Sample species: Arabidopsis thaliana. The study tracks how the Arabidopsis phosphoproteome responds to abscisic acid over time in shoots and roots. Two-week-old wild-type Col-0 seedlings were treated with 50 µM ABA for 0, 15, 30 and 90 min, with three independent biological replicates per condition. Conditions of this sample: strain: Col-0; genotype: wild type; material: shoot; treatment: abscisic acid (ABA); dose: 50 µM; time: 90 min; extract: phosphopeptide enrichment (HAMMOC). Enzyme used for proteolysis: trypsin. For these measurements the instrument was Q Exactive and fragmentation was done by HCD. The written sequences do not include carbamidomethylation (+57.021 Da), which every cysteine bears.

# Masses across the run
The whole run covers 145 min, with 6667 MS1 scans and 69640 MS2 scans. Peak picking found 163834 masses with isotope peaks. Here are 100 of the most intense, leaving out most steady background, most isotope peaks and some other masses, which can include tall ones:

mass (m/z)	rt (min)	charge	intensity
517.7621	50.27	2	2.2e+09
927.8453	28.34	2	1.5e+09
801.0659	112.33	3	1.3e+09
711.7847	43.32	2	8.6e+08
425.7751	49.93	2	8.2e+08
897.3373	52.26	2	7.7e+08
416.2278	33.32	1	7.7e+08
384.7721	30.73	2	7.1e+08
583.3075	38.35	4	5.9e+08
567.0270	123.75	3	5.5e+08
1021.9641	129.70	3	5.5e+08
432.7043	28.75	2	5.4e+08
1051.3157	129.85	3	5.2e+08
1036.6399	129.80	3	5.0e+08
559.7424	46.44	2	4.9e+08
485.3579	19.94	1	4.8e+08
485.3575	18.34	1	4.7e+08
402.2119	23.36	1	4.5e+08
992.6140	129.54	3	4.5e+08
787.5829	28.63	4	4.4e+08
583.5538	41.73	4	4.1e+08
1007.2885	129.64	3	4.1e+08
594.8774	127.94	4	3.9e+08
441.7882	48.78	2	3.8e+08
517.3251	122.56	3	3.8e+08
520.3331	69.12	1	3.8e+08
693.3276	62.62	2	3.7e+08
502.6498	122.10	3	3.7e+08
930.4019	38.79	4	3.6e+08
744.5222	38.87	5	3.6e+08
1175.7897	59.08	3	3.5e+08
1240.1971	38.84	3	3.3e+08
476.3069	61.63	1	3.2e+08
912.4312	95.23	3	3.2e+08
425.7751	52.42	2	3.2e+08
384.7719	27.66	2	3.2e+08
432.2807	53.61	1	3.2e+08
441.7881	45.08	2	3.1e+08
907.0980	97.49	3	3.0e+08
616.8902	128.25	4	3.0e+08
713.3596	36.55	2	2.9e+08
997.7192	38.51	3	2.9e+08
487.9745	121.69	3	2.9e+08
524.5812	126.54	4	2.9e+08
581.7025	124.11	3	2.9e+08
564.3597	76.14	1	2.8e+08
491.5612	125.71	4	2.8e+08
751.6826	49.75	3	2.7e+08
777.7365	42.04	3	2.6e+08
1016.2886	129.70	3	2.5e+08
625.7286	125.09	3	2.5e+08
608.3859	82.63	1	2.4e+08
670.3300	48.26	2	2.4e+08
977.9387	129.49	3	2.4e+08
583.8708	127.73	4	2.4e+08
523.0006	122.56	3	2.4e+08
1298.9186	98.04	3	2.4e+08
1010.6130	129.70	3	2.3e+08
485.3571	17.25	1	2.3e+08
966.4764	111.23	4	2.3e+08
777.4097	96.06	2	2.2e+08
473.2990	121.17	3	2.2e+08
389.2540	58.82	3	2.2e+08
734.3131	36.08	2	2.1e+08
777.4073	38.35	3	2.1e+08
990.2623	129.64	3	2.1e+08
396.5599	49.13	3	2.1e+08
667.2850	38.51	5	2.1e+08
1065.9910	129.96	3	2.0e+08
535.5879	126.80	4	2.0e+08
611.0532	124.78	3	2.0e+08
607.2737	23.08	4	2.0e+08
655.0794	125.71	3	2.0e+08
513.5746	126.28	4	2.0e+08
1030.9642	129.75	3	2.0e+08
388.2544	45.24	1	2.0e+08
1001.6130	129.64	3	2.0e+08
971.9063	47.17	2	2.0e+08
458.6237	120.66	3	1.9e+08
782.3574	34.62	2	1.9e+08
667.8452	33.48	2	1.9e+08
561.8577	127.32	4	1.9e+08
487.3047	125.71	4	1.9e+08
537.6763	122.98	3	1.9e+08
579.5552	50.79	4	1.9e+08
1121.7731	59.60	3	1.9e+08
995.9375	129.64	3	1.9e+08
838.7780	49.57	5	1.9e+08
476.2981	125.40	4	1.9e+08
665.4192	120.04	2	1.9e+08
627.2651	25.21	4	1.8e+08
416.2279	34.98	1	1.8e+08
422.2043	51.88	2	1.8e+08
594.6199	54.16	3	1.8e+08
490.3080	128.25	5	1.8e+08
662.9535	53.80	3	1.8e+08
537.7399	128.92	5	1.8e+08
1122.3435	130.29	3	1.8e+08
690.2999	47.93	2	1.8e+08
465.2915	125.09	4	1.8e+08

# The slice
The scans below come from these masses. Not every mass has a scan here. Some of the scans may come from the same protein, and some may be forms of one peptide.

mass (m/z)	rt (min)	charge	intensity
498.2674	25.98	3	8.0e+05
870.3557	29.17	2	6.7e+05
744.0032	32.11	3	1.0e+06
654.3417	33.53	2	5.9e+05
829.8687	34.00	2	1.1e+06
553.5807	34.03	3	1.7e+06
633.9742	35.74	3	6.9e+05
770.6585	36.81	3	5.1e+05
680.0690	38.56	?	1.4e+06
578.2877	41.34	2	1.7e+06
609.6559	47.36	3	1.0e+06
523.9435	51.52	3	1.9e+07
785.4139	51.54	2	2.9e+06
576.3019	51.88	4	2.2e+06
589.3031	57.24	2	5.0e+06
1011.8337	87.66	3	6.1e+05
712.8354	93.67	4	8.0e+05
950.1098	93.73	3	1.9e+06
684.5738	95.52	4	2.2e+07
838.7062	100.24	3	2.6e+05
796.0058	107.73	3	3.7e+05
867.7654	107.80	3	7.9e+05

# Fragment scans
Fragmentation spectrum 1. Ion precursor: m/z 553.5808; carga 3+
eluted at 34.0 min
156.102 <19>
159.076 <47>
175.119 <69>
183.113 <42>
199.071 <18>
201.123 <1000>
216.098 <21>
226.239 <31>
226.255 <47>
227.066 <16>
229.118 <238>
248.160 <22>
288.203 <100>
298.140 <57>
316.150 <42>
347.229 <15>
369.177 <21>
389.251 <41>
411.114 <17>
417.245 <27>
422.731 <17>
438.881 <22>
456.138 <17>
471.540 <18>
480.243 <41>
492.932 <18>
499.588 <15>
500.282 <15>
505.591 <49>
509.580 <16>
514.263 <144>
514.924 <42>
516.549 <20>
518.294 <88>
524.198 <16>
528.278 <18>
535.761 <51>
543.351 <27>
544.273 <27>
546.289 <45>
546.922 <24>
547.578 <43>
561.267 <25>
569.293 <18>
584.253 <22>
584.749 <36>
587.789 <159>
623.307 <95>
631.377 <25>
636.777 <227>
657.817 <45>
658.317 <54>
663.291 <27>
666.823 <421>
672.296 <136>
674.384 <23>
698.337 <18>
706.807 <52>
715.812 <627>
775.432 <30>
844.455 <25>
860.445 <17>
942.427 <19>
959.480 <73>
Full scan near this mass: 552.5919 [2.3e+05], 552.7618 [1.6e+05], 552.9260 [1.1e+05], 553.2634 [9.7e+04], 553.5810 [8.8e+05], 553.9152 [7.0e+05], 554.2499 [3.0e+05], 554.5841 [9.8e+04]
Likeliest peptide: DLSASQDS[+79.9663]TKEELR
P(correct): 95%
Fragment matches: int(SA) at 159.076, y1+ at 175.119, a2+ at 201.123, int(SQ) at 216.098, b2+ at 229.118, y2+ at 288.203, b3-H2O+ at 298.140, b3+ at 316.150, b4-H2O+ at 369.177, y3+ at 417.245, y7-H3PO4++ at 422.731, y8-H3PO4++ at 480.243, y4-H2O+ at 528.278, y9-H3PO4++ at 544.273, y4+ at 546.289, prec-H2O+++ at 547.578, y9-H2O++ at 584.253, y9-NH3++ at 584.749, y10-H3PO4++ at 587.789, y11-H3PO4++ at 623.307, y10++ at 636.777, y11-H2O++ at 663.291, y12-H3PO4++ at 666.823, y11++ at 672.296, y5+ at 674.384, y12-H2O++ at 706.807, y12++ at 715.812, y6+ at 775.432, y7-H3PO4+ at 844.455, y7+ at 942.427, y8-H3PO4+ at 959.480

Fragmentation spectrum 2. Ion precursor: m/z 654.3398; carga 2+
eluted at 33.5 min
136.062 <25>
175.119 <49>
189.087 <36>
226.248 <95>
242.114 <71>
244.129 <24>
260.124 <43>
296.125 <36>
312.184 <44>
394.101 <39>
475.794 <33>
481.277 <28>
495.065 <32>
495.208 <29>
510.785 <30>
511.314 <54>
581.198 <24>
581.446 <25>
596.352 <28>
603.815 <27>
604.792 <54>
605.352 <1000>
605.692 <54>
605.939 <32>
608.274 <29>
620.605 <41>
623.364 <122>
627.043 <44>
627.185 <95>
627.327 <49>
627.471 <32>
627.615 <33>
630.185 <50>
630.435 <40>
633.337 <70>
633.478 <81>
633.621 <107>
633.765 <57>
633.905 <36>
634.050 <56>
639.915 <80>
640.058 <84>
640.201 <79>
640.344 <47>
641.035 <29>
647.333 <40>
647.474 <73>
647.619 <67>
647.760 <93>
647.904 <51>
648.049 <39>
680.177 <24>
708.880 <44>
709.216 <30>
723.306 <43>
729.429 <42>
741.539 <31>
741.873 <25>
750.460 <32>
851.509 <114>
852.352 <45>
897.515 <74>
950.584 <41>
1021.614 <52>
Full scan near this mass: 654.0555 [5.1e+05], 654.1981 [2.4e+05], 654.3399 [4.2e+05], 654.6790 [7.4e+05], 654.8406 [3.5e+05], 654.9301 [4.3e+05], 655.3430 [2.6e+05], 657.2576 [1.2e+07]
Likeliest peptide: STAVTLRPAPS[+79.9663]K
P(correct): 99%
Fragment matches: b2+ at 189.087, b3-H2O+ at 242.114, b3+ at 260.124, y9-H3PO4++ at 475.794, y5-H3PO4+ at 481.277, y10-H3PO4++ at 511.314, prec-H3PO4++ at 605.352, b7+ at 729.429, y7-H3PO4+ at 750.460, y8-H3PO4+ at 851.509, b9+ at 897.515, y9-H3PO4+ at 950.584, y10-H3PO4+ at 1021.614

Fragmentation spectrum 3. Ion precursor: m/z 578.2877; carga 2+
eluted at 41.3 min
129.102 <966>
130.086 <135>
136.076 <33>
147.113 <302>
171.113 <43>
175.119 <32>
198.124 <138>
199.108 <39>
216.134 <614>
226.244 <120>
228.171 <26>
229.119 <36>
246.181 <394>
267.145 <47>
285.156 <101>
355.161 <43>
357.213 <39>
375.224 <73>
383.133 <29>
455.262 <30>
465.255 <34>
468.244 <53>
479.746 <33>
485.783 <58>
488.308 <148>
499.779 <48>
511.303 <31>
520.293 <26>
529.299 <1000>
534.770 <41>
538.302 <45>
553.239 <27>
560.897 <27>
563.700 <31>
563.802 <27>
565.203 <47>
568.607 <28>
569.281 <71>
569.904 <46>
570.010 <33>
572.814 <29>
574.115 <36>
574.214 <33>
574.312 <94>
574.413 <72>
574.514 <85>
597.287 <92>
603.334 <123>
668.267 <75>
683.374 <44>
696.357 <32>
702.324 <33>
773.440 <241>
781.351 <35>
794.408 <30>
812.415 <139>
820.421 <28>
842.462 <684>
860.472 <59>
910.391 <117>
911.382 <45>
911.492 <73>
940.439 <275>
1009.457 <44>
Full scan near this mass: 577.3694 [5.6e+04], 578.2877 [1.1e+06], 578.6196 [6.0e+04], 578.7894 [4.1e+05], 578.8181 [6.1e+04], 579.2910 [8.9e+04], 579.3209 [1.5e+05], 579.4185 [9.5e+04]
Likeliest peptide: SKS[+79.9663]GLDLEVK
P(correct): 99%
Fragment matches: y1-H2O+ at 129.102, y1-NH3+ at 130.086, y1+ at 147.113, int(GL) at 171.113, b2-H2O+ at 198.124, b2-NH3+ at 199.108, b2+ at 216.134, y2-H2O+ at 228.171, int(LD) at 229.119, y2+ at 246.181, b3-H3PO4+ at 285.156, y3-H2O+ at 357.213, y3+ at 375.224, b3+ at 383.133, b5-H3PO4+ at 455.262, y9-H3PO4++ at 485.783, y4+ at 488.308, prec-H3PO4++ at 529.299, y9++ at 534.770, b5+ at 553.239, prec-H2O++ at 569.281, y5+ at 603.334, b6+ at 668.267, b7-H3PO4+ at 683.374, y7+ at 773.440, b7+ at 781.351, b8-H3PO4+ at 812.415, y8-H3PO4+ at 842.462, b8+ at 910.391, b9-H3PO4+ at 911.492, y8+ at 940.439, b9+ at 1009.457

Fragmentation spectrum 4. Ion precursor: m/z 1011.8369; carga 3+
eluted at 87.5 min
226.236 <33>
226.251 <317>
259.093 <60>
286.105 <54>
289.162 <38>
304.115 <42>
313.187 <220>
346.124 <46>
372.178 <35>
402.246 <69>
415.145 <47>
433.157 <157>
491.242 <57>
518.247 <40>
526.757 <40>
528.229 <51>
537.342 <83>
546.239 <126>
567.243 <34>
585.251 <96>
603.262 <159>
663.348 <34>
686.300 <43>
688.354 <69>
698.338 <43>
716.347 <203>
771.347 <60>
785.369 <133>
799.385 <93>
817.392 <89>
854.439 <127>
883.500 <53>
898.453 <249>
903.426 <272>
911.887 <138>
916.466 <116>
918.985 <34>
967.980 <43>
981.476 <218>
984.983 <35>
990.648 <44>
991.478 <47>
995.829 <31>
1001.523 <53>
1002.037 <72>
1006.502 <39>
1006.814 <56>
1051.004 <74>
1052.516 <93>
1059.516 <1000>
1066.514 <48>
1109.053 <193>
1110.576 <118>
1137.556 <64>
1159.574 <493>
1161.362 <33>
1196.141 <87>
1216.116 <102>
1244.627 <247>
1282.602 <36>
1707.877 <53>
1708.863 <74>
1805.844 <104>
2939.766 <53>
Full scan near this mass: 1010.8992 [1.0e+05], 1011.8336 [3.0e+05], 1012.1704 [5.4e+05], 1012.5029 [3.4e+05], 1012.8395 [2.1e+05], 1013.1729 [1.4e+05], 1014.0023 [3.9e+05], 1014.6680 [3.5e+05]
Likeliest peptide: SSEELGITVPSKPPQNSTEAPLTS[+79.9663]TLNR
P(correct): 45%
Other candidates: SSEELGITVPSKPPQNSTEAPLT[+79.9663]STLNR (confidence 30%); SSEELGITVPSKPPQNSTEAPLTST[+79.9663]LNR (confidence 20%)
These differ only in where the modification sits.
Fragment matches (first sequence): int(EE) at 259.093, b3-H2O+ at 286.105, y2+ at 289.162, b3+ at 304.115, int(PSK) at 313.187, int(SEE) at 346.124, int(EEL) at 372.178, y3+ at 402.246, b4-H2O+ at 415.145, b4+ at 433.157, y8++ at 491.242, y9-NH3++ at 518.247, y9++ at 526.757, b5-H2O+ at 528.229, b5+ at 546.239, b6-H2O+ at 585.251, b6+ at 603.262, b13++ at 663.348, a7+ at 688.354, b7-H2O+ at 698.338, b7+ at 716.347, y6+ at 771.347, b8-H2O+ at 799.385, b8+ at 817.392, y16-H3PO4++ at 854.439, y8-H3PO4+ at 883.500, b9-H2O+ at 898.453, y16++ at 903.426, b9+ at 916.466, y8+ at 981.476, y19-NH3++ at 1051.004, y9+ at 1052.516, y19++ at 1059.516, y20++ at 1109.053, y21-H3PO4++ at 1110.576, y21++ at 1159.574, y22++ at 1216.116, y23++ at 1244.627, y11+ at 1282.602, y16-H3PO4+ at 1707.877, y16+ at 1805.844

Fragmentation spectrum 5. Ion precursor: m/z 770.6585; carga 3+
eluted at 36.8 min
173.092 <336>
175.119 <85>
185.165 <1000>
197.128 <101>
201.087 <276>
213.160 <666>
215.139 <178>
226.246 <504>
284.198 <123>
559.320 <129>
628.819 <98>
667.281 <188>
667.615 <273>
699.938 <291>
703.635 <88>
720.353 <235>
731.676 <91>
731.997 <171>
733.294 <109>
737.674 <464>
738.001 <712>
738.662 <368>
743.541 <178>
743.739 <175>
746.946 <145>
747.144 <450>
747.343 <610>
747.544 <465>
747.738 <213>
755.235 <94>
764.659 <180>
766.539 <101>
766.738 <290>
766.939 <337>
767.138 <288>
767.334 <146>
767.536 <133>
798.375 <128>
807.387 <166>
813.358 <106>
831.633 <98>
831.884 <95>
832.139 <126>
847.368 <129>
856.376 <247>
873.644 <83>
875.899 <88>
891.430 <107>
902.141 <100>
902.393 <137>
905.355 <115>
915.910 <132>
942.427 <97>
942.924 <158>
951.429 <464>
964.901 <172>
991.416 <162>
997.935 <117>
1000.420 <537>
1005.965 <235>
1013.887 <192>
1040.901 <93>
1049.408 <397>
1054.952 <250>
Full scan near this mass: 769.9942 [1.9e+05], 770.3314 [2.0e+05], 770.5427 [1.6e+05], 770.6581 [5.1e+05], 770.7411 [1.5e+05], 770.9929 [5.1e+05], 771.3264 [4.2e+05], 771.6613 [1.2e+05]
Likeliest peptide: IVAGCSSNS[+79.9663]GS[+79.9663]QGTERPSVTR
P(correct): 20%
Other candidates: IVAGCS[+79.9663]SNSGS[+79.9663]QGTERPSVTR (confidence 20%); IVAGCSS[+79.9663]NSGS[+79.9663]QGTERPSVTR (confidence 20%); IVAGCSSNS[+79.9663]GSQGT[+79.9663]ERPSVTR (confidence 5%); something else (confidence 35%)
These differ only in where the modification sits.
Fragment matches (first sequence): y1+ at 175.119, a2+ at 185.165, b2+ at 213.160, b3+ at 284.198, y5+ at 559.320, y12-H3PO4++ at 628.819, y19+++ at 699.938, prec-H3PO4+++ at 738.001, prec-H2O+++ at 764.659, y16-H3PO4++ at 856.376, y16++ at 905.355, y18-H3PO4++ at 964.901, y19-H3PO4++ at 1000.420, y18++ at 1013.887, y19-NH3++ at 1040.901, y19++ at 1049.408

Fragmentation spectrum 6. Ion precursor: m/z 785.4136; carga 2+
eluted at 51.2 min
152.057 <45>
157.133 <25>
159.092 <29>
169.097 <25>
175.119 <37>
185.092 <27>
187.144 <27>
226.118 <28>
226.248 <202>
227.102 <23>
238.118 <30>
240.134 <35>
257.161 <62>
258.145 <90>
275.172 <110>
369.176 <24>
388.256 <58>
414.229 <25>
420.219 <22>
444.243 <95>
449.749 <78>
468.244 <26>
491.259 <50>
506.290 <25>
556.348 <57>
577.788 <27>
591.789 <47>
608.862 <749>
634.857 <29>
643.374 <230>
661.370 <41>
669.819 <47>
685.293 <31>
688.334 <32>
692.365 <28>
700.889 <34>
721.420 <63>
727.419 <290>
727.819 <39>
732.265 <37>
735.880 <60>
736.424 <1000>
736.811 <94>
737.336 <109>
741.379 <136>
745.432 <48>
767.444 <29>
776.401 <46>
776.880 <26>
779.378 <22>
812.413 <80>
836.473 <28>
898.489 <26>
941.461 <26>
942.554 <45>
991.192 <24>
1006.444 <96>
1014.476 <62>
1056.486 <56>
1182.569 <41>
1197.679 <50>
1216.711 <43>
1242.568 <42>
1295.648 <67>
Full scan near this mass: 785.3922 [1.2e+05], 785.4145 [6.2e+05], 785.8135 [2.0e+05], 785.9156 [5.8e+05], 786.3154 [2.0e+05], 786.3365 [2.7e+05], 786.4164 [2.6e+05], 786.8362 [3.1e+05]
Likeliest peptide: VSS[+79.9663]PPRVPNPAIQK
P(correct): 99%
Fragment matches: b2-H2O+ at 169.097, y2-H2O+ at 257.161, y2-NH3+ at 258.145, y2+ at 275.172, y3+ at 388.256, y5+ at 556.348, b11++ at 591.789, y11++ at 608.862, y12-H3PO4++ at 643.374, y12++ at 692.365, y13++ at 735.880, prec-H3PO4++ at 736.424, y7+ at 767.444, prec-H2O++ at 776.401, b9+ at 1014.476, b11+ at 1182.569, b12-H3PO4+ at 1197.679, y11+ at 1216.711, b12+ at 1295.648

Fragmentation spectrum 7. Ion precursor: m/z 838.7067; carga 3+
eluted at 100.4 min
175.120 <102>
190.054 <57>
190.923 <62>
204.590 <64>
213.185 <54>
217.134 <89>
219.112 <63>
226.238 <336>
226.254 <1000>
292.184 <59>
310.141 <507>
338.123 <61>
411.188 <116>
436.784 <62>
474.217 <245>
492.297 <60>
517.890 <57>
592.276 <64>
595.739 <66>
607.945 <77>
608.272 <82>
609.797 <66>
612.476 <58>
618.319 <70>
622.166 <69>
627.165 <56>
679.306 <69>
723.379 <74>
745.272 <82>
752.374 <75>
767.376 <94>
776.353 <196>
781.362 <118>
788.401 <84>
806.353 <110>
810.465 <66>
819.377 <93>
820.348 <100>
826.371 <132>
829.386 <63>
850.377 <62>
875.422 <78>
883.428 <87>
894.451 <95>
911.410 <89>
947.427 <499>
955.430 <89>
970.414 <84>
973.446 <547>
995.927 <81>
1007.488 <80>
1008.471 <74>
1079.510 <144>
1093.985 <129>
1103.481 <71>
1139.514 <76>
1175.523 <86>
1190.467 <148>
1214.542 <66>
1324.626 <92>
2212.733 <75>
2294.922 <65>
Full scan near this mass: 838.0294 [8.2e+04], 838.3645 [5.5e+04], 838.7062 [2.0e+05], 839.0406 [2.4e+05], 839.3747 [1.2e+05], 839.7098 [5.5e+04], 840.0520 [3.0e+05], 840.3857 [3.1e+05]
Likeliest peptide: KEGGGYSFFPS[+79.9663]PSANGAQGALTYQ
P(correct): 80%
Other candidates: KEGGGYSFFPSPS[+79.9663]ANGAQGALTYQ (confidence 10%)
These differ only in where the modification sits.
Fragment matches (first sequence): y2+ at 310.141, y3+ at 411.188, b6+ at 592.276, b7+ at 679.306, b8+ at 826.371, b19-H3PO4++ at 911.410, b9-H2O+ at 955.430, b9+ at 973.446, b20++ at 995.927, b22-H2O++ at 1093.985, b11-H3PO4+ at 1139.514, b23-H2O++ at 1175.523

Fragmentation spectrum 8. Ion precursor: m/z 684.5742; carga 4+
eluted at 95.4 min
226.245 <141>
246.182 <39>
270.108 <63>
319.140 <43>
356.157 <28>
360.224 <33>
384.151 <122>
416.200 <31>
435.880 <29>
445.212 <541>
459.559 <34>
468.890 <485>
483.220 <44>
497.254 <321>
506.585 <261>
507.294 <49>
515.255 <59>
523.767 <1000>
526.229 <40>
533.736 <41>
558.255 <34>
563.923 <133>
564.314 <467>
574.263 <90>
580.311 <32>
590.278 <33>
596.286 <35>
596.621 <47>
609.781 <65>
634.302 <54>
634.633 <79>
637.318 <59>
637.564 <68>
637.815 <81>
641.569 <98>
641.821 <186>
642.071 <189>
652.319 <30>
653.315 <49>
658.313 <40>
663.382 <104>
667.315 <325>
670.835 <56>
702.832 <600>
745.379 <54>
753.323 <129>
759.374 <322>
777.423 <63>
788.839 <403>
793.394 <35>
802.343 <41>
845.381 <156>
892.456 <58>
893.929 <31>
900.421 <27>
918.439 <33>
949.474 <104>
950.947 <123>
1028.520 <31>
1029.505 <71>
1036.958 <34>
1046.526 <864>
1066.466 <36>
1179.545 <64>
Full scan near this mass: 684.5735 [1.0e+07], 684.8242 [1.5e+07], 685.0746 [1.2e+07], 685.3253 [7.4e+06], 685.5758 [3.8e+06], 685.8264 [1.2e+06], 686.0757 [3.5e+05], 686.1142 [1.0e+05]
Likeliest peptide: unidentified

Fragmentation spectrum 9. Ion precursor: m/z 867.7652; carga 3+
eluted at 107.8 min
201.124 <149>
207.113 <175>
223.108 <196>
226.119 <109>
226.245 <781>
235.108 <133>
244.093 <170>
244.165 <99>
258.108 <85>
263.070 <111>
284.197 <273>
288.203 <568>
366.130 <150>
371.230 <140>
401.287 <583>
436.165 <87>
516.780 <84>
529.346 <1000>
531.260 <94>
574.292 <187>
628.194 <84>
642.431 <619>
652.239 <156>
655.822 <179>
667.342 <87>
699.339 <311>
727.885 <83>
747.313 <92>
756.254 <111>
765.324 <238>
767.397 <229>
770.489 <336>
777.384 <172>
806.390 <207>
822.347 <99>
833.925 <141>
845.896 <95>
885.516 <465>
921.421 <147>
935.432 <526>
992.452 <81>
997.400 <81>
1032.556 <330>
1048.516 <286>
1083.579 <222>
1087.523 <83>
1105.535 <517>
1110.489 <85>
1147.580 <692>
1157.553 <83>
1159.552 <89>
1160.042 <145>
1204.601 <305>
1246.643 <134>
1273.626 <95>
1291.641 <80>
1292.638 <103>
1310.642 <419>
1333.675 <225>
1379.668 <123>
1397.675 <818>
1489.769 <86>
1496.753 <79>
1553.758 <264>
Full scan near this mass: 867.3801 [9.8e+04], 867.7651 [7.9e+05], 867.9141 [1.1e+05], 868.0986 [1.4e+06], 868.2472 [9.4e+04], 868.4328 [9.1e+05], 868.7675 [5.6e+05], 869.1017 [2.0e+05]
Likeliest peptide: AVISCFQELGVSYDM[+15.9949]DQIQLIR
P(correct): 99%
Fragment matches: int(IS) at 201.124, int(DQ) at 244.093, int(QE) at 258.108, int(DM[+15.9949]) at 263.070, b3+ at 284.197, y2+ at 288.203, int(SYD) at 366.130, b4+ at 371.230, y3+ at 401.287, int(CFQ) at 436.165, y8++ at 516.780, y4+ at 529.346, b5+ at 531.260, y9++ at 574.292, y5+ at 642.431, y10++ at 655.822, y11-CH4SO++ at 667.342, y11++ at 699.339, y6+ at 770.489, y13++ at 777.384, b7+ at 806.390, y14++ at 833.925, y7+ at 885.516, b8+ at 935.432, y8+ at 1032.556, b9+ at 1048.516, y9-CH4SO+ at 1083.579, b10-H2O+ at 1087.523, b10+ at 1105.535, y9+ at 1147.580, y19++ at 1159.552, b11+ at 1204.601, y10-CH4SO+ at 1246.643, b12-H2O+ at 1273.626, b12+ at 1291.641, y10-H2O+ at 1292.638, y10+ at 1310.642, y11-CH4SO+ at 1333.675, y11-H2O+ at 1379.668, y11+ at 1397.675, y13-CH4SO+ at 1489.769, y12+ at 1496.753, y13+ at 1553.758

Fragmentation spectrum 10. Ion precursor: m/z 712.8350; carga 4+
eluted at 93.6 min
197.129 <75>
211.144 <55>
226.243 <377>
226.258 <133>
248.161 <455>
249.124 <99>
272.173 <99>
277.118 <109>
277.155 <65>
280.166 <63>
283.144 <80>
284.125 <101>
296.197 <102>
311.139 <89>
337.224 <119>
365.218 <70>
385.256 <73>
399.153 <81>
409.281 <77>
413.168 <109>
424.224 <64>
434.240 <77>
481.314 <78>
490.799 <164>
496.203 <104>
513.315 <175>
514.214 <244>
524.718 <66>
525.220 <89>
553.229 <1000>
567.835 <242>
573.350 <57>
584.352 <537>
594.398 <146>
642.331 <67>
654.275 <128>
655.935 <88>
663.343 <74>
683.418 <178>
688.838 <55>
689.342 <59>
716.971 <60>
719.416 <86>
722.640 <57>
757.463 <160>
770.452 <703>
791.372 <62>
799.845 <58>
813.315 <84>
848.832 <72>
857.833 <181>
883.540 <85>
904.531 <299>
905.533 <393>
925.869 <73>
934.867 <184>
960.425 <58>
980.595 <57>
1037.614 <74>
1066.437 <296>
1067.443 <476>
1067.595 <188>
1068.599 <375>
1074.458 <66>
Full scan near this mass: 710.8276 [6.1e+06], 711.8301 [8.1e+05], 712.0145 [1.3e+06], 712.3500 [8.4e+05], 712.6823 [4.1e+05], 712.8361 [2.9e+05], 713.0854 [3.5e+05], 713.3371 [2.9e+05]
Likeliest peptide: FEDQS[+79.9663]ETSSSHGGITAPGPISVAQLPR
P(correct): 30%
Other candidates: FEDQSETS[+79.9663]SSHGGITAPGPISVAQLPR (confidence 15%); FEDQSETSS[+79.9663]SHGGITAPGPISVAQLPR (confidence 15%); FEDQSETSSS[+79.9663]HGGITAPGPISVAQLPR (confidence 10%); something else (confidence 30%)
These differ only in where the modification sits.
Fragment matches (first sequence): a2+ at 249.124, y2+ at 272.173, b2+ at 277.118, int(PGPI) at 365.218, y3+ at 385.256, y9++ at 490.799, y4+ at 513.315, y11++ at 567.835, y5+ at 584.352, y6+ at 683.418, y7+ at 770.452, b15-H2O++ at 813.315, b16-H2O++ at 848.832, b16++ at 857.833, y8+ at 883.540, b18-H2O++ at 925.869, b18++ at 934.867, y9+ at 980.595, y10+ at 1037.614, b21-H2O++ at 1074.458

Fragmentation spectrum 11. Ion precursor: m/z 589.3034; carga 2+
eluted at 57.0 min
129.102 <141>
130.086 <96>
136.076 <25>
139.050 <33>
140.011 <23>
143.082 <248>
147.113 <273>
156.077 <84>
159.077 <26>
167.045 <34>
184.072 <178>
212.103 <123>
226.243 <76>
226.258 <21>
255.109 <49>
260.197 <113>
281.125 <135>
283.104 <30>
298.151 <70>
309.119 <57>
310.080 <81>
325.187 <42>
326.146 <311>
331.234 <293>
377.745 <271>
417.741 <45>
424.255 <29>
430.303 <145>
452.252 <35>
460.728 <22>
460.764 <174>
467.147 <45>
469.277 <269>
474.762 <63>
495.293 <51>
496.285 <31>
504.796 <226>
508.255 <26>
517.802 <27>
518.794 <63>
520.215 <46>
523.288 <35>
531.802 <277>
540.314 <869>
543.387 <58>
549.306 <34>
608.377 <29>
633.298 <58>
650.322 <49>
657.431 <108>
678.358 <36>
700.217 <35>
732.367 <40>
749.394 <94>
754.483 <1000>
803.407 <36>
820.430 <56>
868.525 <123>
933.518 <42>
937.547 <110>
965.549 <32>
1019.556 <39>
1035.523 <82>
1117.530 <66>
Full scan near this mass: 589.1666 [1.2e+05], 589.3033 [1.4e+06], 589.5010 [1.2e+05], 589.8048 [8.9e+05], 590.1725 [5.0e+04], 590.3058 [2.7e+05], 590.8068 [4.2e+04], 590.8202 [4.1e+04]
Likeliest peptide: AAS[+79.9663]NPNLVALK
P(correct): 50%
Other candidates: AAS[+79.9663]NPNIVALK (confidence 50%)
The I/L forms fit the peaks equally well.
Fragment matches (first sequence): y1-H2O+ at 129.102, y1-NH3+ at 130.086, b2+ at 143.082, y1+ at 147.113, b3-H3PO4+ at 212.103, y2+ at 260.197, b3+ at 310.080, int(PNL) at 325.187, b4-H3PO4+ at 326.146, y3+ at 331.234, y7++ at 377.745, int(PNLV) at 424.255, y4+ at 430.303, y9-H3PO4++ at 469.277, int(PNLVA) at 495.293, y10-H3PO4++ at 504.796, prec-H3PO4++ at 540.314, y5+ at 543.387, int(PNLVAL) at 608.377, b7-H3PO4+ at 650.322, y6+ at 657.431, b8-H3PO4+ at 749.394, y7+ at 754.483, b9-H3PO4+ at 820.430, y8+ at 868.525, b10-H3PO4+ at 933.518, y9-H3PO4+ at 937.547, y9+ at 1035.523

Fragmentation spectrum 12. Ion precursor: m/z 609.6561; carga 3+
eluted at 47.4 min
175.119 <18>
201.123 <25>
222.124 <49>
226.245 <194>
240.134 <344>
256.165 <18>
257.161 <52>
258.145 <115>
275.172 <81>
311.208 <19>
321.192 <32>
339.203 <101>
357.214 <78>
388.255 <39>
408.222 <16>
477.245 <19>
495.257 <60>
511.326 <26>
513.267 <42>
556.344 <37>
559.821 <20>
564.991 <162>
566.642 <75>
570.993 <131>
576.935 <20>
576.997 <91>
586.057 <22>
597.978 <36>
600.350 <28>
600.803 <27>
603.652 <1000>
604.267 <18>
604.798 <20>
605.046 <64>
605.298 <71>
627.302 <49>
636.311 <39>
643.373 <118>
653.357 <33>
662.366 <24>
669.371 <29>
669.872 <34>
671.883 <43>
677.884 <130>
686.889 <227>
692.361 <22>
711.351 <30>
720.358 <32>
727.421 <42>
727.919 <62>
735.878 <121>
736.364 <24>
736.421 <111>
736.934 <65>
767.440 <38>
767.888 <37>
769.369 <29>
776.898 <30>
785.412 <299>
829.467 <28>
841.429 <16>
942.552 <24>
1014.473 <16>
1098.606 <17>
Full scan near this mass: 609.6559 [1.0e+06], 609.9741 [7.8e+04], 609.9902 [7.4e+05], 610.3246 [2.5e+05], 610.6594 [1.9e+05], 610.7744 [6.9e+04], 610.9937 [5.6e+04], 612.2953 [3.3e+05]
Against scan 6, this peptide measures about 257.13 Da heavier. Shared peaks include that scan's y2+, y3+, y5+, y7+, y12++ and y13++. Moved by the same mass, divided by the ion's charge: scan 6's b11++ to 720.358 (b13++ here).
Likeliest peptide: EKVSS[+79.9663]PPRVPNPAIQK
P(correct): 99%
Fragment matches: b2-H2O+ at 240.134, y2-H2O+ at 257.161, b2+ at 258.145, y2+ at 275.172, b3-H2O+ at 339.203, b3+ at 357.214, y3+ at 388.255, int(VPNP) at 408.222, b5-H3PO4+ at 513.267, y5+ at 556.344, y15+++ at 566.642, prec-H3PO4+++ at 576.997, y11-NH3++ at 600.350, prec-H2O+++ at 603.652, b11-H2O++ at 627.302, b11++ at 636.311, y12-H3PO4++ at 643.373, y6-NH3+ at 653.357, y13-H3PO4++ at 686.889, y12++ at 692.361, b13-H2O++ at 711.351, b13++ at 720.358, y13++ at 735.878, y14-H3PO4++ at 736.421, y7+ at 767.440, b14-H2O++ at 767.888, b14++ at 776.898, y14++ at 785.412

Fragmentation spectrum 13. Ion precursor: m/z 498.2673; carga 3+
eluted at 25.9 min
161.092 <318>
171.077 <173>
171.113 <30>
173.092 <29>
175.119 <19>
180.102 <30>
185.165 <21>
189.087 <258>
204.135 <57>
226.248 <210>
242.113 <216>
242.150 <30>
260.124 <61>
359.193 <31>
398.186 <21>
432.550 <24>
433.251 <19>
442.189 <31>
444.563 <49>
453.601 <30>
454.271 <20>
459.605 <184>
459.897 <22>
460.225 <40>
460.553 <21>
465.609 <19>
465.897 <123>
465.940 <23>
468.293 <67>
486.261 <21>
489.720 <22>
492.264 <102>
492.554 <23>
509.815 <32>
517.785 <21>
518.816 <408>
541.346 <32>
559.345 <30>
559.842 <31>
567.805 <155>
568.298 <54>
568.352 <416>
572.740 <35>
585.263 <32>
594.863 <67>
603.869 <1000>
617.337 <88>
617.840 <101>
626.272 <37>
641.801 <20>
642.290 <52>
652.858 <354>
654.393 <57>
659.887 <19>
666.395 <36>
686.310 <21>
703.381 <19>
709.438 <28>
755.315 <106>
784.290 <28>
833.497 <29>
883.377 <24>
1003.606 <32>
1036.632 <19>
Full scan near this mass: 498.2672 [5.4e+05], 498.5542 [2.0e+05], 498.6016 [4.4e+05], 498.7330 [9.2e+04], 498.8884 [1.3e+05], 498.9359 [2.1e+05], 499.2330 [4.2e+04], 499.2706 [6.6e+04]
Likeliest peptide: STAVTLRPAPS[+79.9663]KGK
P(correct): 98%
Fragment matches: a2+ at 161.092, b2-H2O+ at 171.077, int(AV) at 171.113, int(TA) at 173.092, b2+ at 189.087, y2+ at 204.135, b3-H2O+ at 242.113, b3+ at 260.124, b4+ at 359.193, prec-H3PO4+++ at 465.609, prec-H3PO4+++ iso1 at 465.940, y9-H3PO4++ at 468.293, prec-H2O+++ at 492.264, y10-H3PO4++ at 518.816, y10++ at 567.805, y11-H3PO4++ at 568.352, y12-H3PO4++ at 603.869, y11++ at 617.337, y11++ iso1 at 617.840, y12++ at 652.858, y13-H3PO4++ at 654.393, y7-H3PO4+ at 666.395, y13++ at 703.381, y10-H3PO4+ at 1036.632

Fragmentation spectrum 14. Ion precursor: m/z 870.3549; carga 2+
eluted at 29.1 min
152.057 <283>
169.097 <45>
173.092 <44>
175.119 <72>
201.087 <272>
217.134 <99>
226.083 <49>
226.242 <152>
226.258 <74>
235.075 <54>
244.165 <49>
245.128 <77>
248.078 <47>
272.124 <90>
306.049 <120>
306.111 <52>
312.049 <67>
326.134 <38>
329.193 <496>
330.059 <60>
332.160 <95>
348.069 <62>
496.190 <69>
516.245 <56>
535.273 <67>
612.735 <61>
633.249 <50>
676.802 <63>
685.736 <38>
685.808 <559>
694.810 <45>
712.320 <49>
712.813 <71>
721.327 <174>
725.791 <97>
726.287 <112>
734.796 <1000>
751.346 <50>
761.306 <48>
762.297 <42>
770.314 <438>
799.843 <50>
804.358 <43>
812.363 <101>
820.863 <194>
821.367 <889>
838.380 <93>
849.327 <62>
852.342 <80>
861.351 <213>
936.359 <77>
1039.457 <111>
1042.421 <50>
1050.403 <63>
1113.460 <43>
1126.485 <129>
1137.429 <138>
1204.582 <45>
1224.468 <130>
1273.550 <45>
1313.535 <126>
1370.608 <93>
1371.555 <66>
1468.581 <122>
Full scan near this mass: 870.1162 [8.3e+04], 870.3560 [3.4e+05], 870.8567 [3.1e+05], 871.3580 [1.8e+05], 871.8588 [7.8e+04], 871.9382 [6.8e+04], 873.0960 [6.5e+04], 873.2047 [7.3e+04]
Likeliest peptide: AEAPFSSNSSEHS[+79.9663]PGR
P(correct): 99%
Fragment matches: int(AP) at 169.097, a2+ at 173.092, y1+ at 175.119, b2+ at 201.087, int(PF-CO) at 217.134, int(PF) at 245.128, b3+ at 272.124, y3+ at 329.193, int(PFS) at 332.160, y4+ at 496.190, b5+ at 516.245, y5-H3PO4+ at 535.273, y11++ at 612.735, y5+ at 633.249, y13-H3PO4++ at 685.808, y14-H3PO4++ at 721.327, y13-H2O++ at 725.791, y13-NH3++ at 726.287, y13++ at 734.796, y7-H3PO4+ at 751.346, y14-H2O++ at 761.306, y6+ at 762.297, y14++ at 770.314, b8+ at 804.358, prec-H3PO4++ at 821.367, y8-H3PO4+ at 838.380, y7+ at 849.327, prec-H2O++ at 861.351, y8+ at 936.359, y10-H3PO4+ at 1039.457, y9+ at 1050.403, y11-H3PO4+ at 1126.485, y10+ at 1137.429, y11+ at 1224.468, y12-H3PO4+ at 1273.550, b13-H3PO4+ at 1313.535, y13-H3PO4+ at 1370.608, y13+ at 1468.581

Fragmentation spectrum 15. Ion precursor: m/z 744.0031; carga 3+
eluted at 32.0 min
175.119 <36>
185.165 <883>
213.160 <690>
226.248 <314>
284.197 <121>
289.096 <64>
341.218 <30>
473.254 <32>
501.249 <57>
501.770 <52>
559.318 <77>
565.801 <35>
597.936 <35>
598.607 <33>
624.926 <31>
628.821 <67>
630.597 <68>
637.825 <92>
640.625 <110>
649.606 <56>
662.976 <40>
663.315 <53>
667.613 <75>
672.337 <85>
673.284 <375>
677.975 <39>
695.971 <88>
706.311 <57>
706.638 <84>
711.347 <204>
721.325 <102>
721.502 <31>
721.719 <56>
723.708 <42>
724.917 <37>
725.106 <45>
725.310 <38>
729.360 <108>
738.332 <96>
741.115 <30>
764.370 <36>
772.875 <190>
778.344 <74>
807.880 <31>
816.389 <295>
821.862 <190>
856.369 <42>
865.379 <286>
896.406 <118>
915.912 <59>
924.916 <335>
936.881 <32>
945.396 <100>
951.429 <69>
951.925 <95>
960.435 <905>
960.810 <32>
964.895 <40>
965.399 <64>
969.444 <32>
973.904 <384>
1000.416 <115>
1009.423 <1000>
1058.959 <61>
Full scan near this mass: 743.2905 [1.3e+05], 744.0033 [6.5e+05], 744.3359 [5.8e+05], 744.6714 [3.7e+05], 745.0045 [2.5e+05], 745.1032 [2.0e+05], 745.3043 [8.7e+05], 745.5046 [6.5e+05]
Likeliest peptide: IVAGCSSNS[+79.9663]GSQGTERPSVTR
P(correct): 60%
Other candidates: IVAGCSSNSGS[+79.9663]QGTERPSVTR (confidence 40%)
These differ only in where the modification sits.
Fragment matches (first sequence): y1+ at 175.119, a2+ at 185.165, b2+ at 213.160, b3+ at 284.197, int(AGC) at 289.096, b4+ at 341.218, y8++ at 473.254, b5+ at 501.249, y9++ at 501.770, y5+ at 559.318, y10++ at 565.801, y12-H2O++ at 628.821, y12++ at 637.825, y18+++ at 649.606, y13-H3PO4++ at 672.337, y19+++ at 673.284, y20+++ at 706.311, prec-H3PO4+++ at 711.347, y13++ at 721.325, y14-H3PO4++ at 729.360, prec-NH3+++ at 738.332, y15-H3PO4++ at 772.875, y14++ at 778.344, y16-H3PO4++ at 816.389, y15++ at 821.862, y16-H2O++ at 856.369, y16++ at 865.379, y17-H3PO4++ at 896.406, y18-H3PO4++ at 924.916, y17-NH3++ at 936.881, y17++ at 945.396, y19-H3PO4++ at 960.435, y18-H2O++ at 964.895, y18-NH3++ at 965.399, y18++ at 973.904, y19-H2O++ at 1000.416, y19++ at 1009.423, y20++ at 1058.959

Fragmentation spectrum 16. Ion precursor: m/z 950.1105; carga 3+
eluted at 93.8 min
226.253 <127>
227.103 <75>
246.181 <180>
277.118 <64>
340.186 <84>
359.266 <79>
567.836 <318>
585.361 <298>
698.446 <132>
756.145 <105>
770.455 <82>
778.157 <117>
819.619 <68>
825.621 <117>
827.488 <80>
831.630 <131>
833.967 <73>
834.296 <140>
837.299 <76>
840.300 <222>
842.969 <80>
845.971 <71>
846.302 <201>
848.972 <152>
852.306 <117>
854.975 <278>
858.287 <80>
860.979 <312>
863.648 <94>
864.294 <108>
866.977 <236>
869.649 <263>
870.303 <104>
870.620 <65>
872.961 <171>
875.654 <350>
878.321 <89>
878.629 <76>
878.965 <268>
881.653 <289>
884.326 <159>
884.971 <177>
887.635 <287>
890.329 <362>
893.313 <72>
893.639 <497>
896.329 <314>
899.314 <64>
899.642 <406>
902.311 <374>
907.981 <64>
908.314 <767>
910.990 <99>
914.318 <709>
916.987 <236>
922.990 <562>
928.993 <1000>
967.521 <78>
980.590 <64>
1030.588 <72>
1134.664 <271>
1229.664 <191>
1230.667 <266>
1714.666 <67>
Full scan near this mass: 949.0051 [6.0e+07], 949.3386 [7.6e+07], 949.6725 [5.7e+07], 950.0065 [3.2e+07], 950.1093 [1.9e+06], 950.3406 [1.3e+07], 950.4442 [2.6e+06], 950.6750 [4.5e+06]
Likeliest peptide: FEDQS[+79.9663]ETSSSHGGITAPGPISVAQLPR
P(correct): 35%
Other candidates: FEDQSETSSSHGGIT[+79.9663]APGPISVAQLPR (confidence 5%); something else (confidence 60%)
These differ only in where the modification sits.
Fragment matches (first sequence): b2+ at 277.118, y11++ at 567.836, y7+ at 770.455, y9+ at 980.590, y11+ at 1134.664, b16+ at 1714.666

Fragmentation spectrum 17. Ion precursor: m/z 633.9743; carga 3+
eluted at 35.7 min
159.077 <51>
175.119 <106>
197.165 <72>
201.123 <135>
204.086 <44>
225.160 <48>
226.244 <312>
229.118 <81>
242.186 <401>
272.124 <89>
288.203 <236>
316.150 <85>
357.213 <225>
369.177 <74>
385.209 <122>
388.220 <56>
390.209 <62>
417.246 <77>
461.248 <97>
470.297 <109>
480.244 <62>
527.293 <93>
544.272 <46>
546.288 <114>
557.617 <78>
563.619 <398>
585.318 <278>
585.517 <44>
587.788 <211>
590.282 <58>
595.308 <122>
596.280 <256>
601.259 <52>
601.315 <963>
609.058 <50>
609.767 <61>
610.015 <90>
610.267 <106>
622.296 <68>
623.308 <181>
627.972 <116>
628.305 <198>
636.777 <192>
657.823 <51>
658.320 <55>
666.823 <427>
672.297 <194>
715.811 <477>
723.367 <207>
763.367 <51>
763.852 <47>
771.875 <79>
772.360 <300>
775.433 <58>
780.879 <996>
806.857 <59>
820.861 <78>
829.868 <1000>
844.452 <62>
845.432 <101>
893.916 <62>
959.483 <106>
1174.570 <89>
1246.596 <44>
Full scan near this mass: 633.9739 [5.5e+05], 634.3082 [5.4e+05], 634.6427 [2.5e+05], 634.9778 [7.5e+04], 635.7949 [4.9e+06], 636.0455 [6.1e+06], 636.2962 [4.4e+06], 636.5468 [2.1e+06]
Compared with scan 1, this peptide measures about 241.18 Da heavier. Shared peaks include scan 1's y1+, y2+, y3+, y4+, y6+, y10++, y11++ and y12++. Shifted by that mass: that scan's b2+ to 470.297 (b4+ here).
Likeliest peptide: LKDLSASQDS[+79.9663]TKEELR
P(correct): 98%
Fragment matches: int(SA) at 159.077, y1+ at 175.119, int(LS) at 201.123, b2-NH3+ at 225.160, int(DL) at 229.118, b2+ at 242.186, y2+ at 288.203, int(DLS) at 316.150, b3+ at 357.213, y6++ at 388.220, y3+ at 417.246, b4+ at 470.297, y8-H3PO4++ at 480.244, y9-H3PO4++ at 544.272, y4+ at 546.288, y10-H3PO4++ at 587.788, y15+++ at 596.280, prec-H3PO4+++ at 601.315, y11-H3PO4++ at 623.308, prec-H2O+++ at 627.972, prec-H2O+++ iso1 at 628.305, y10++ at 636.777, y12-H3PO4++ at 666.823, y11++ at 672.297, y12++ at 715.811, y13-H3PO4++ at 723.367, y13++ at 772.360, y6+ at 775.433, y14-H3PO4++ at 780.879, b14++ at 806.857, y14-H2O++ at 820.861, y14++ at 829.868, y7-H3PO4+ at 844.452, y15++ at 893.916, y8-H3PO4+ at 959.483, y10-H3PO4+ at 1174.570

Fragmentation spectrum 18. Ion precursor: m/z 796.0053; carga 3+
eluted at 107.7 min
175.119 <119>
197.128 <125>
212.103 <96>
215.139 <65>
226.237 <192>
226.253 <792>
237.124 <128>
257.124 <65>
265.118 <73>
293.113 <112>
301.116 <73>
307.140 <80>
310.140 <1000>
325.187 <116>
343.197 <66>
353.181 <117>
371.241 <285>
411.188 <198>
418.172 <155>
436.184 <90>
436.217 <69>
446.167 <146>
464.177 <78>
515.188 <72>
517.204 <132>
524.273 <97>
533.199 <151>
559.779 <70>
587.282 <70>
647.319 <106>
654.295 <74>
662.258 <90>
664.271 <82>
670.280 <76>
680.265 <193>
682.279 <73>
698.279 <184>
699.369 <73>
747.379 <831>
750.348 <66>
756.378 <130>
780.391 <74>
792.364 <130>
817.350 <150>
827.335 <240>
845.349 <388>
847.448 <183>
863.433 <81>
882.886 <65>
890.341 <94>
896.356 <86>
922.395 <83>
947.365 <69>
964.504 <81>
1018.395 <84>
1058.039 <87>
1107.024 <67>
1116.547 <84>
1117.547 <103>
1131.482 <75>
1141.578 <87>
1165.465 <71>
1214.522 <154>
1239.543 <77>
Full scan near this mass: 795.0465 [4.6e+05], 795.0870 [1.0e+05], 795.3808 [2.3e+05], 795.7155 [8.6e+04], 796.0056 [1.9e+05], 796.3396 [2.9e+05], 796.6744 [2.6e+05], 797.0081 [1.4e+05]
Likeliest peptide: EGGGYSFFPS[+79.9663]PSANGAQGALTYQ
P(correct): 65%
Other candidates: EGGGYSFFPSPS[+79.9663]ANGAQGALTYQ (confidence 20%)
These differ only in where the modification sits.
Fragment matches (first sequence): int(GAQ) at 257.124, y2-NH3+ at 293.113, b4+ at 301.116, y2+ at 310.140, int(GALT) at 343.197, y3+ at 411.188, a5+ at 436.184, b5-H2O+ at 446.167, b5+ at 464.177, y4+ at 524.273, b6-H2O+ at 533.199, a7+ at 670.280, b7-H2O+ at 680.265, b7+ at 698.279, y7+ at 780.391, a8+ at 817.350, b8-H2O+ at 827.335, b8+ at 845.349

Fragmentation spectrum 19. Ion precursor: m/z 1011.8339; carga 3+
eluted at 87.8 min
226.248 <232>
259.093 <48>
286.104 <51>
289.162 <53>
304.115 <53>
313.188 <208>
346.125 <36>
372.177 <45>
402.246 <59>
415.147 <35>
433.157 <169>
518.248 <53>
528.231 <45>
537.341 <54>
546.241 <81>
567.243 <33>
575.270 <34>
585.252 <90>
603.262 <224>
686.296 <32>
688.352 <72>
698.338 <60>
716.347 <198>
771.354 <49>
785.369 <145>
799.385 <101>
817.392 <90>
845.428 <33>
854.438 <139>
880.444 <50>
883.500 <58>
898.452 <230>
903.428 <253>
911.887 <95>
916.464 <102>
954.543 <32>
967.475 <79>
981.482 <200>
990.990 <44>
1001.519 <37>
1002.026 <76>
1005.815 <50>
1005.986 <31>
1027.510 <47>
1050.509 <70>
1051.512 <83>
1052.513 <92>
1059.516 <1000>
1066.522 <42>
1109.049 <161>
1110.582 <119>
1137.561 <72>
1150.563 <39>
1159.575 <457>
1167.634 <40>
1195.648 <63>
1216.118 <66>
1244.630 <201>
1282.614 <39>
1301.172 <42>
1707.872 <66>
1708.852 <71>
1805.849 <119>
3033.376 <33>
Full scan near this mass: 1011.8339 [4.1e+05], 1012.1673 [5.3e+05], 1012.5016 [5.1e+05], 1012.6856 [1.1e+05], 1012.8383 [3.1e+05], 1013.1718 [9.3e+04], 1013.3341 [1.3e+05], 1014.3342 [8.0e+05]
Likeliest peptide: SSEELGITVPSKPPQNSTEAPLTS[+79.9663]TLNR
P(correct): 45%
Other candidates: SSEELGITVPSKPPQNSTEAPLT[+79.9663]STLNR (confidence 35%); SSEELGITVPSKPPQNSTEAPLTST[+79.9663]LNR (confidence 20%)
These differ only in where the modification sits.
Fragment matches (first sequence): int(EE) at 259.093, b3-H2O+ at 286.104, y2+ at 289.162, b3+ at 304.115, int(PSK) at 313.188, int(SEE) at 346.125, int(EEL) at 372.177, y3+ at 402.246, b4-H2O+ at 415.147, b4+ at 433.157, y9-NH3++ at 518.248, b5-H2O+ at 528.231, b5+ at 546.241, a6+ at 575.270, b6-H2O+ at 585.252, b6+ at 603.262, a7+ at 688.352, b7-H2O+ at 698.338, b7+ at 716.347, b8-H2O+ at 799.385, b8+ at 817.392, y16-H3PO4++ at 854.438, y8-H3PO4+ at 883.500, b9-H2O+ at 898.452, y16++ at 903.428, b9+ at 916.464, y9-H3PO4+ at 954.543, y17++ at 967.475, y8+ at 981.482, y19-H2O++ at 1050.509, y9+ at 1052.513, y19++ at 1059.516, b21-H2O++ at 1066.522, y20++ at 1109.049, y21-H3PO4++ at 1110.582, y21-H2O++ at 1150.563, y21++ at 1159.575, y23-H3PO4++ at 1195.648, y22++ at 1216.118, y23++ at 1244.630, y11+ at 1282.614, y24++ at 1301.172, y16-H3PO4+ at 1707.872, y16+ at 1805.849

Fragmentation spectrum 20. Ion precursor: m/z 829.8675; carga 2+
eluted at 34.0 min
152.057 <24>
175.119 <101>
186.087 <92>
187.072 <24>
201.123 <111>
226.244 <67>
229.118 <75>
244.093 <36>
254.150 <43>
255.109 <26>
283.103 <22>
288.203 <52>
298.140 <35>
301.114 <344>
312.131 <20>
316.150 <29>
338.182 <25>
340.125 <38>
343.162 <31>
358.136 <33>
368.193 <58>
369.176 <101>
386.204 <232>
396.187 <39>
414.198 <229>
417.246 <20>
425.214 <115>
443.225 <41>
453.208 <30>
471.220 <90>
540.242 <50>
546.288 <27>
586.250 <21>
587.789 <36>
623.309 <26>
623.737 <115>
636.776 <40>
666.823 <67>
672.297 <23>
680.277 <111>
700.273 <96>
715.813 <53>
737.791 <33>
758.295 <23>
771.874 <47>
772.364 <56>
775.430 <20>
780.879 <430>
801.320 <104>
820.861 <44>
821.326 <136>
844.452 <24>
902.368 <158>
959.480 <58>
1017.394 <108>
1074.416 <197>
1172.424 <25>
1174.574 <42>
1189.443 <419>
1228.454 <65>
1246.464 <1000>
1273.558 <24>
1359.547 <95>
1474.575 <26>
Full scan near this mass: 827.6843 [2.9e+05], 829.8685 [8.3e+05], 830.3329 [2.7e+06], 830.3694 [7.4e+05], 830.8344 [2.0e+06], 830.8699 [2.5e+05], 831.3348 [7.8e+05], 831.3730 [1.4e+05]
The same neutral mass as scan 1, at another charge and at about the same time. The peaks in common include scan 1's y1+, y2+, y3+, y4+, y6+, y10++, y11++ and y12++.
Likeliest peptide: DLSASQDS[+79.9663]TKEELR
P(correct): 95%
Fragment matches: y1+ at 175.119, a2+ at 201.123, b2+ at 229.118, y2+ at 288.203, b3-H2O+ at 298.140, b3+ at 316.150, b4-H2O+ at 369.176, y3+ at 417.246, y4+ at 546.288, y10-H3PO4++ at 587.789, y11-H3PO4++ at 623.309, y10++ at 636.776, y12-H3PO4++ at 666.823, y11++ at 672.297, b7-NH3+ at 700.273, y12++ at 715.813, y6+ at 775.430, prec-H3PO4++ at 780.879, prec-H2O++ at 820.861, y7-H3PO4+ at 844.452, y8-H3PO4+ at 959.480, y10-H3PO4+ at 1174.574, b12-H3PO4+ at 1273.558

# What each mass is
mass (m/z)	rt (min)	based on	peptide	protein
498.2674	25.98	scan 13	STAVTLRPAPS[+79.9663]KGK	CHX20
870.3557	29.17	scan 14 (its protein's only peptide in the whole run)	AEAPFSSNSSEHS[+79.9663]PGR	Protein kinase domain-containing protein (A0A178WAS3) (rests on one peptide)
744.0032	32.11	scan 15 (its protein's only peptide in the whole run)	IVAGCSSNS[+79.9663]GSQGTERPSVTR (site uncertain)	AFP2 (rests on one peptide)
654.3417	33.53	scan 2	STAVTLRPAPS[+79.9663]K	CHX20
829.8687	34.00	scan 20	DLSASQDS[+79.9663]TKEELR	CHX20
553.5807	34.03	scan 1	DLSASQDS[+79.9663]TKEELR	CHX20
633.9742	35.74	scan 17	LKDLSASQDS[+79.9663]TKEELR	CHX20
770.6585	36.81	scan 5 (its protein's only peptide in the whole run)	IVAGCSSNS[+79.9663]GS[+79.9663]QGTERPSVTR (only a guess)	AFP2, if the peptide is right (rests on one peptide)
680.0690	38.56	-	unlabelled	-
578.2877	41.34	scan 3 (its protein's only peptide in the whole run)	SKS[+79.9663]GLDLEVK	OSCA2.2 (rests on one peptide)
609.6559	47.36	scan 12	EKVSS[+79.9663]PPRVPNPAIQK	BZIP protein, putative; 48652-45869 (Q9C824)
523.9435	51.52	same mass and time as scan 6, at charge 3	VSS[+79.9663]PPRVPNPAIQK	BZIP protein, putative; 48652-45869 (Q9C824)
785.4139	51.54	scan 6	VSS[+79.9663]PPRVPNPAIQK	BZIP protein, putative; 48652-45869 (Q9C824)
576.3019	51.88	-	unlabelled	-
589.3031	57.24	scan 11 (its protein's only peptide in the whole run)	AAS[+79.9663]NPNLVALK (I or L uncertain)	F13G24.180 (rests on one peptide)
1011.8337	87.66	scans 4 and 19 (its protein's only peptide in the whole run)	SSEELGITVPSKPPQNSTEAPLTS[+79.9663]TLNR (site uncertain)	SIK1 (rests on one peptide)
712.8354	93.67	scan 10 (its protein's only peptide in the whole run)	FEDQS[+79.9663]ETSSSHGGITAPGPISVAQLPR (only a guess)	AGO4, if the peptide is right (rests on one peptide)
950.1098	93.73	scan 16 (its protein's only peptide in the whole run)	FEDQS[+79.9663]ETSSSHGGITAPGPISVAQLPR (only a guess)	AGO4, if the peptide is right (rests on one peptide)
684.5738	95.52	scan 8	unlabelled	-
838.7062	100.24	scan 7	KEGGGYSFFPS[+79.9663]PSANGAQGALTYQ (site uncertain)	AT3G21215 protein (Q9ASW4)
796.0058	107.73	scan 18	EGGGYSFFPS[+79.9663]PSANGAQGALTYQ (site uncertain)	AT3G21215 protein (Q9ASW4)
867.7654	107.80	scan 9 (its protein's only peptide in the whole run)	AVISCFQELGVSYDM[+15.9949]DQIQLIR	DAPB1 (rests on one peptide)

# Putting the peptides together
- Scans 1, 2, 13, 17 and 20: 4 peptides of Cation/H(+) antiporter 20 (CHX20, Q9M353). These scans cover residues 444-459 and 692-705 of its 842 residues.
- Scans 6 and 12: 2 peptides of BZIP protein, putative; 48652-45869 (At1g52320, Q9C824). These scans cover residues 612-627 of its 798 residues.
- Scans 7 and 18: 2 peptides of AT3G21215 protein (At3g21215, Q9ASW4). These scans cover residues 316-339 of its 339 residues.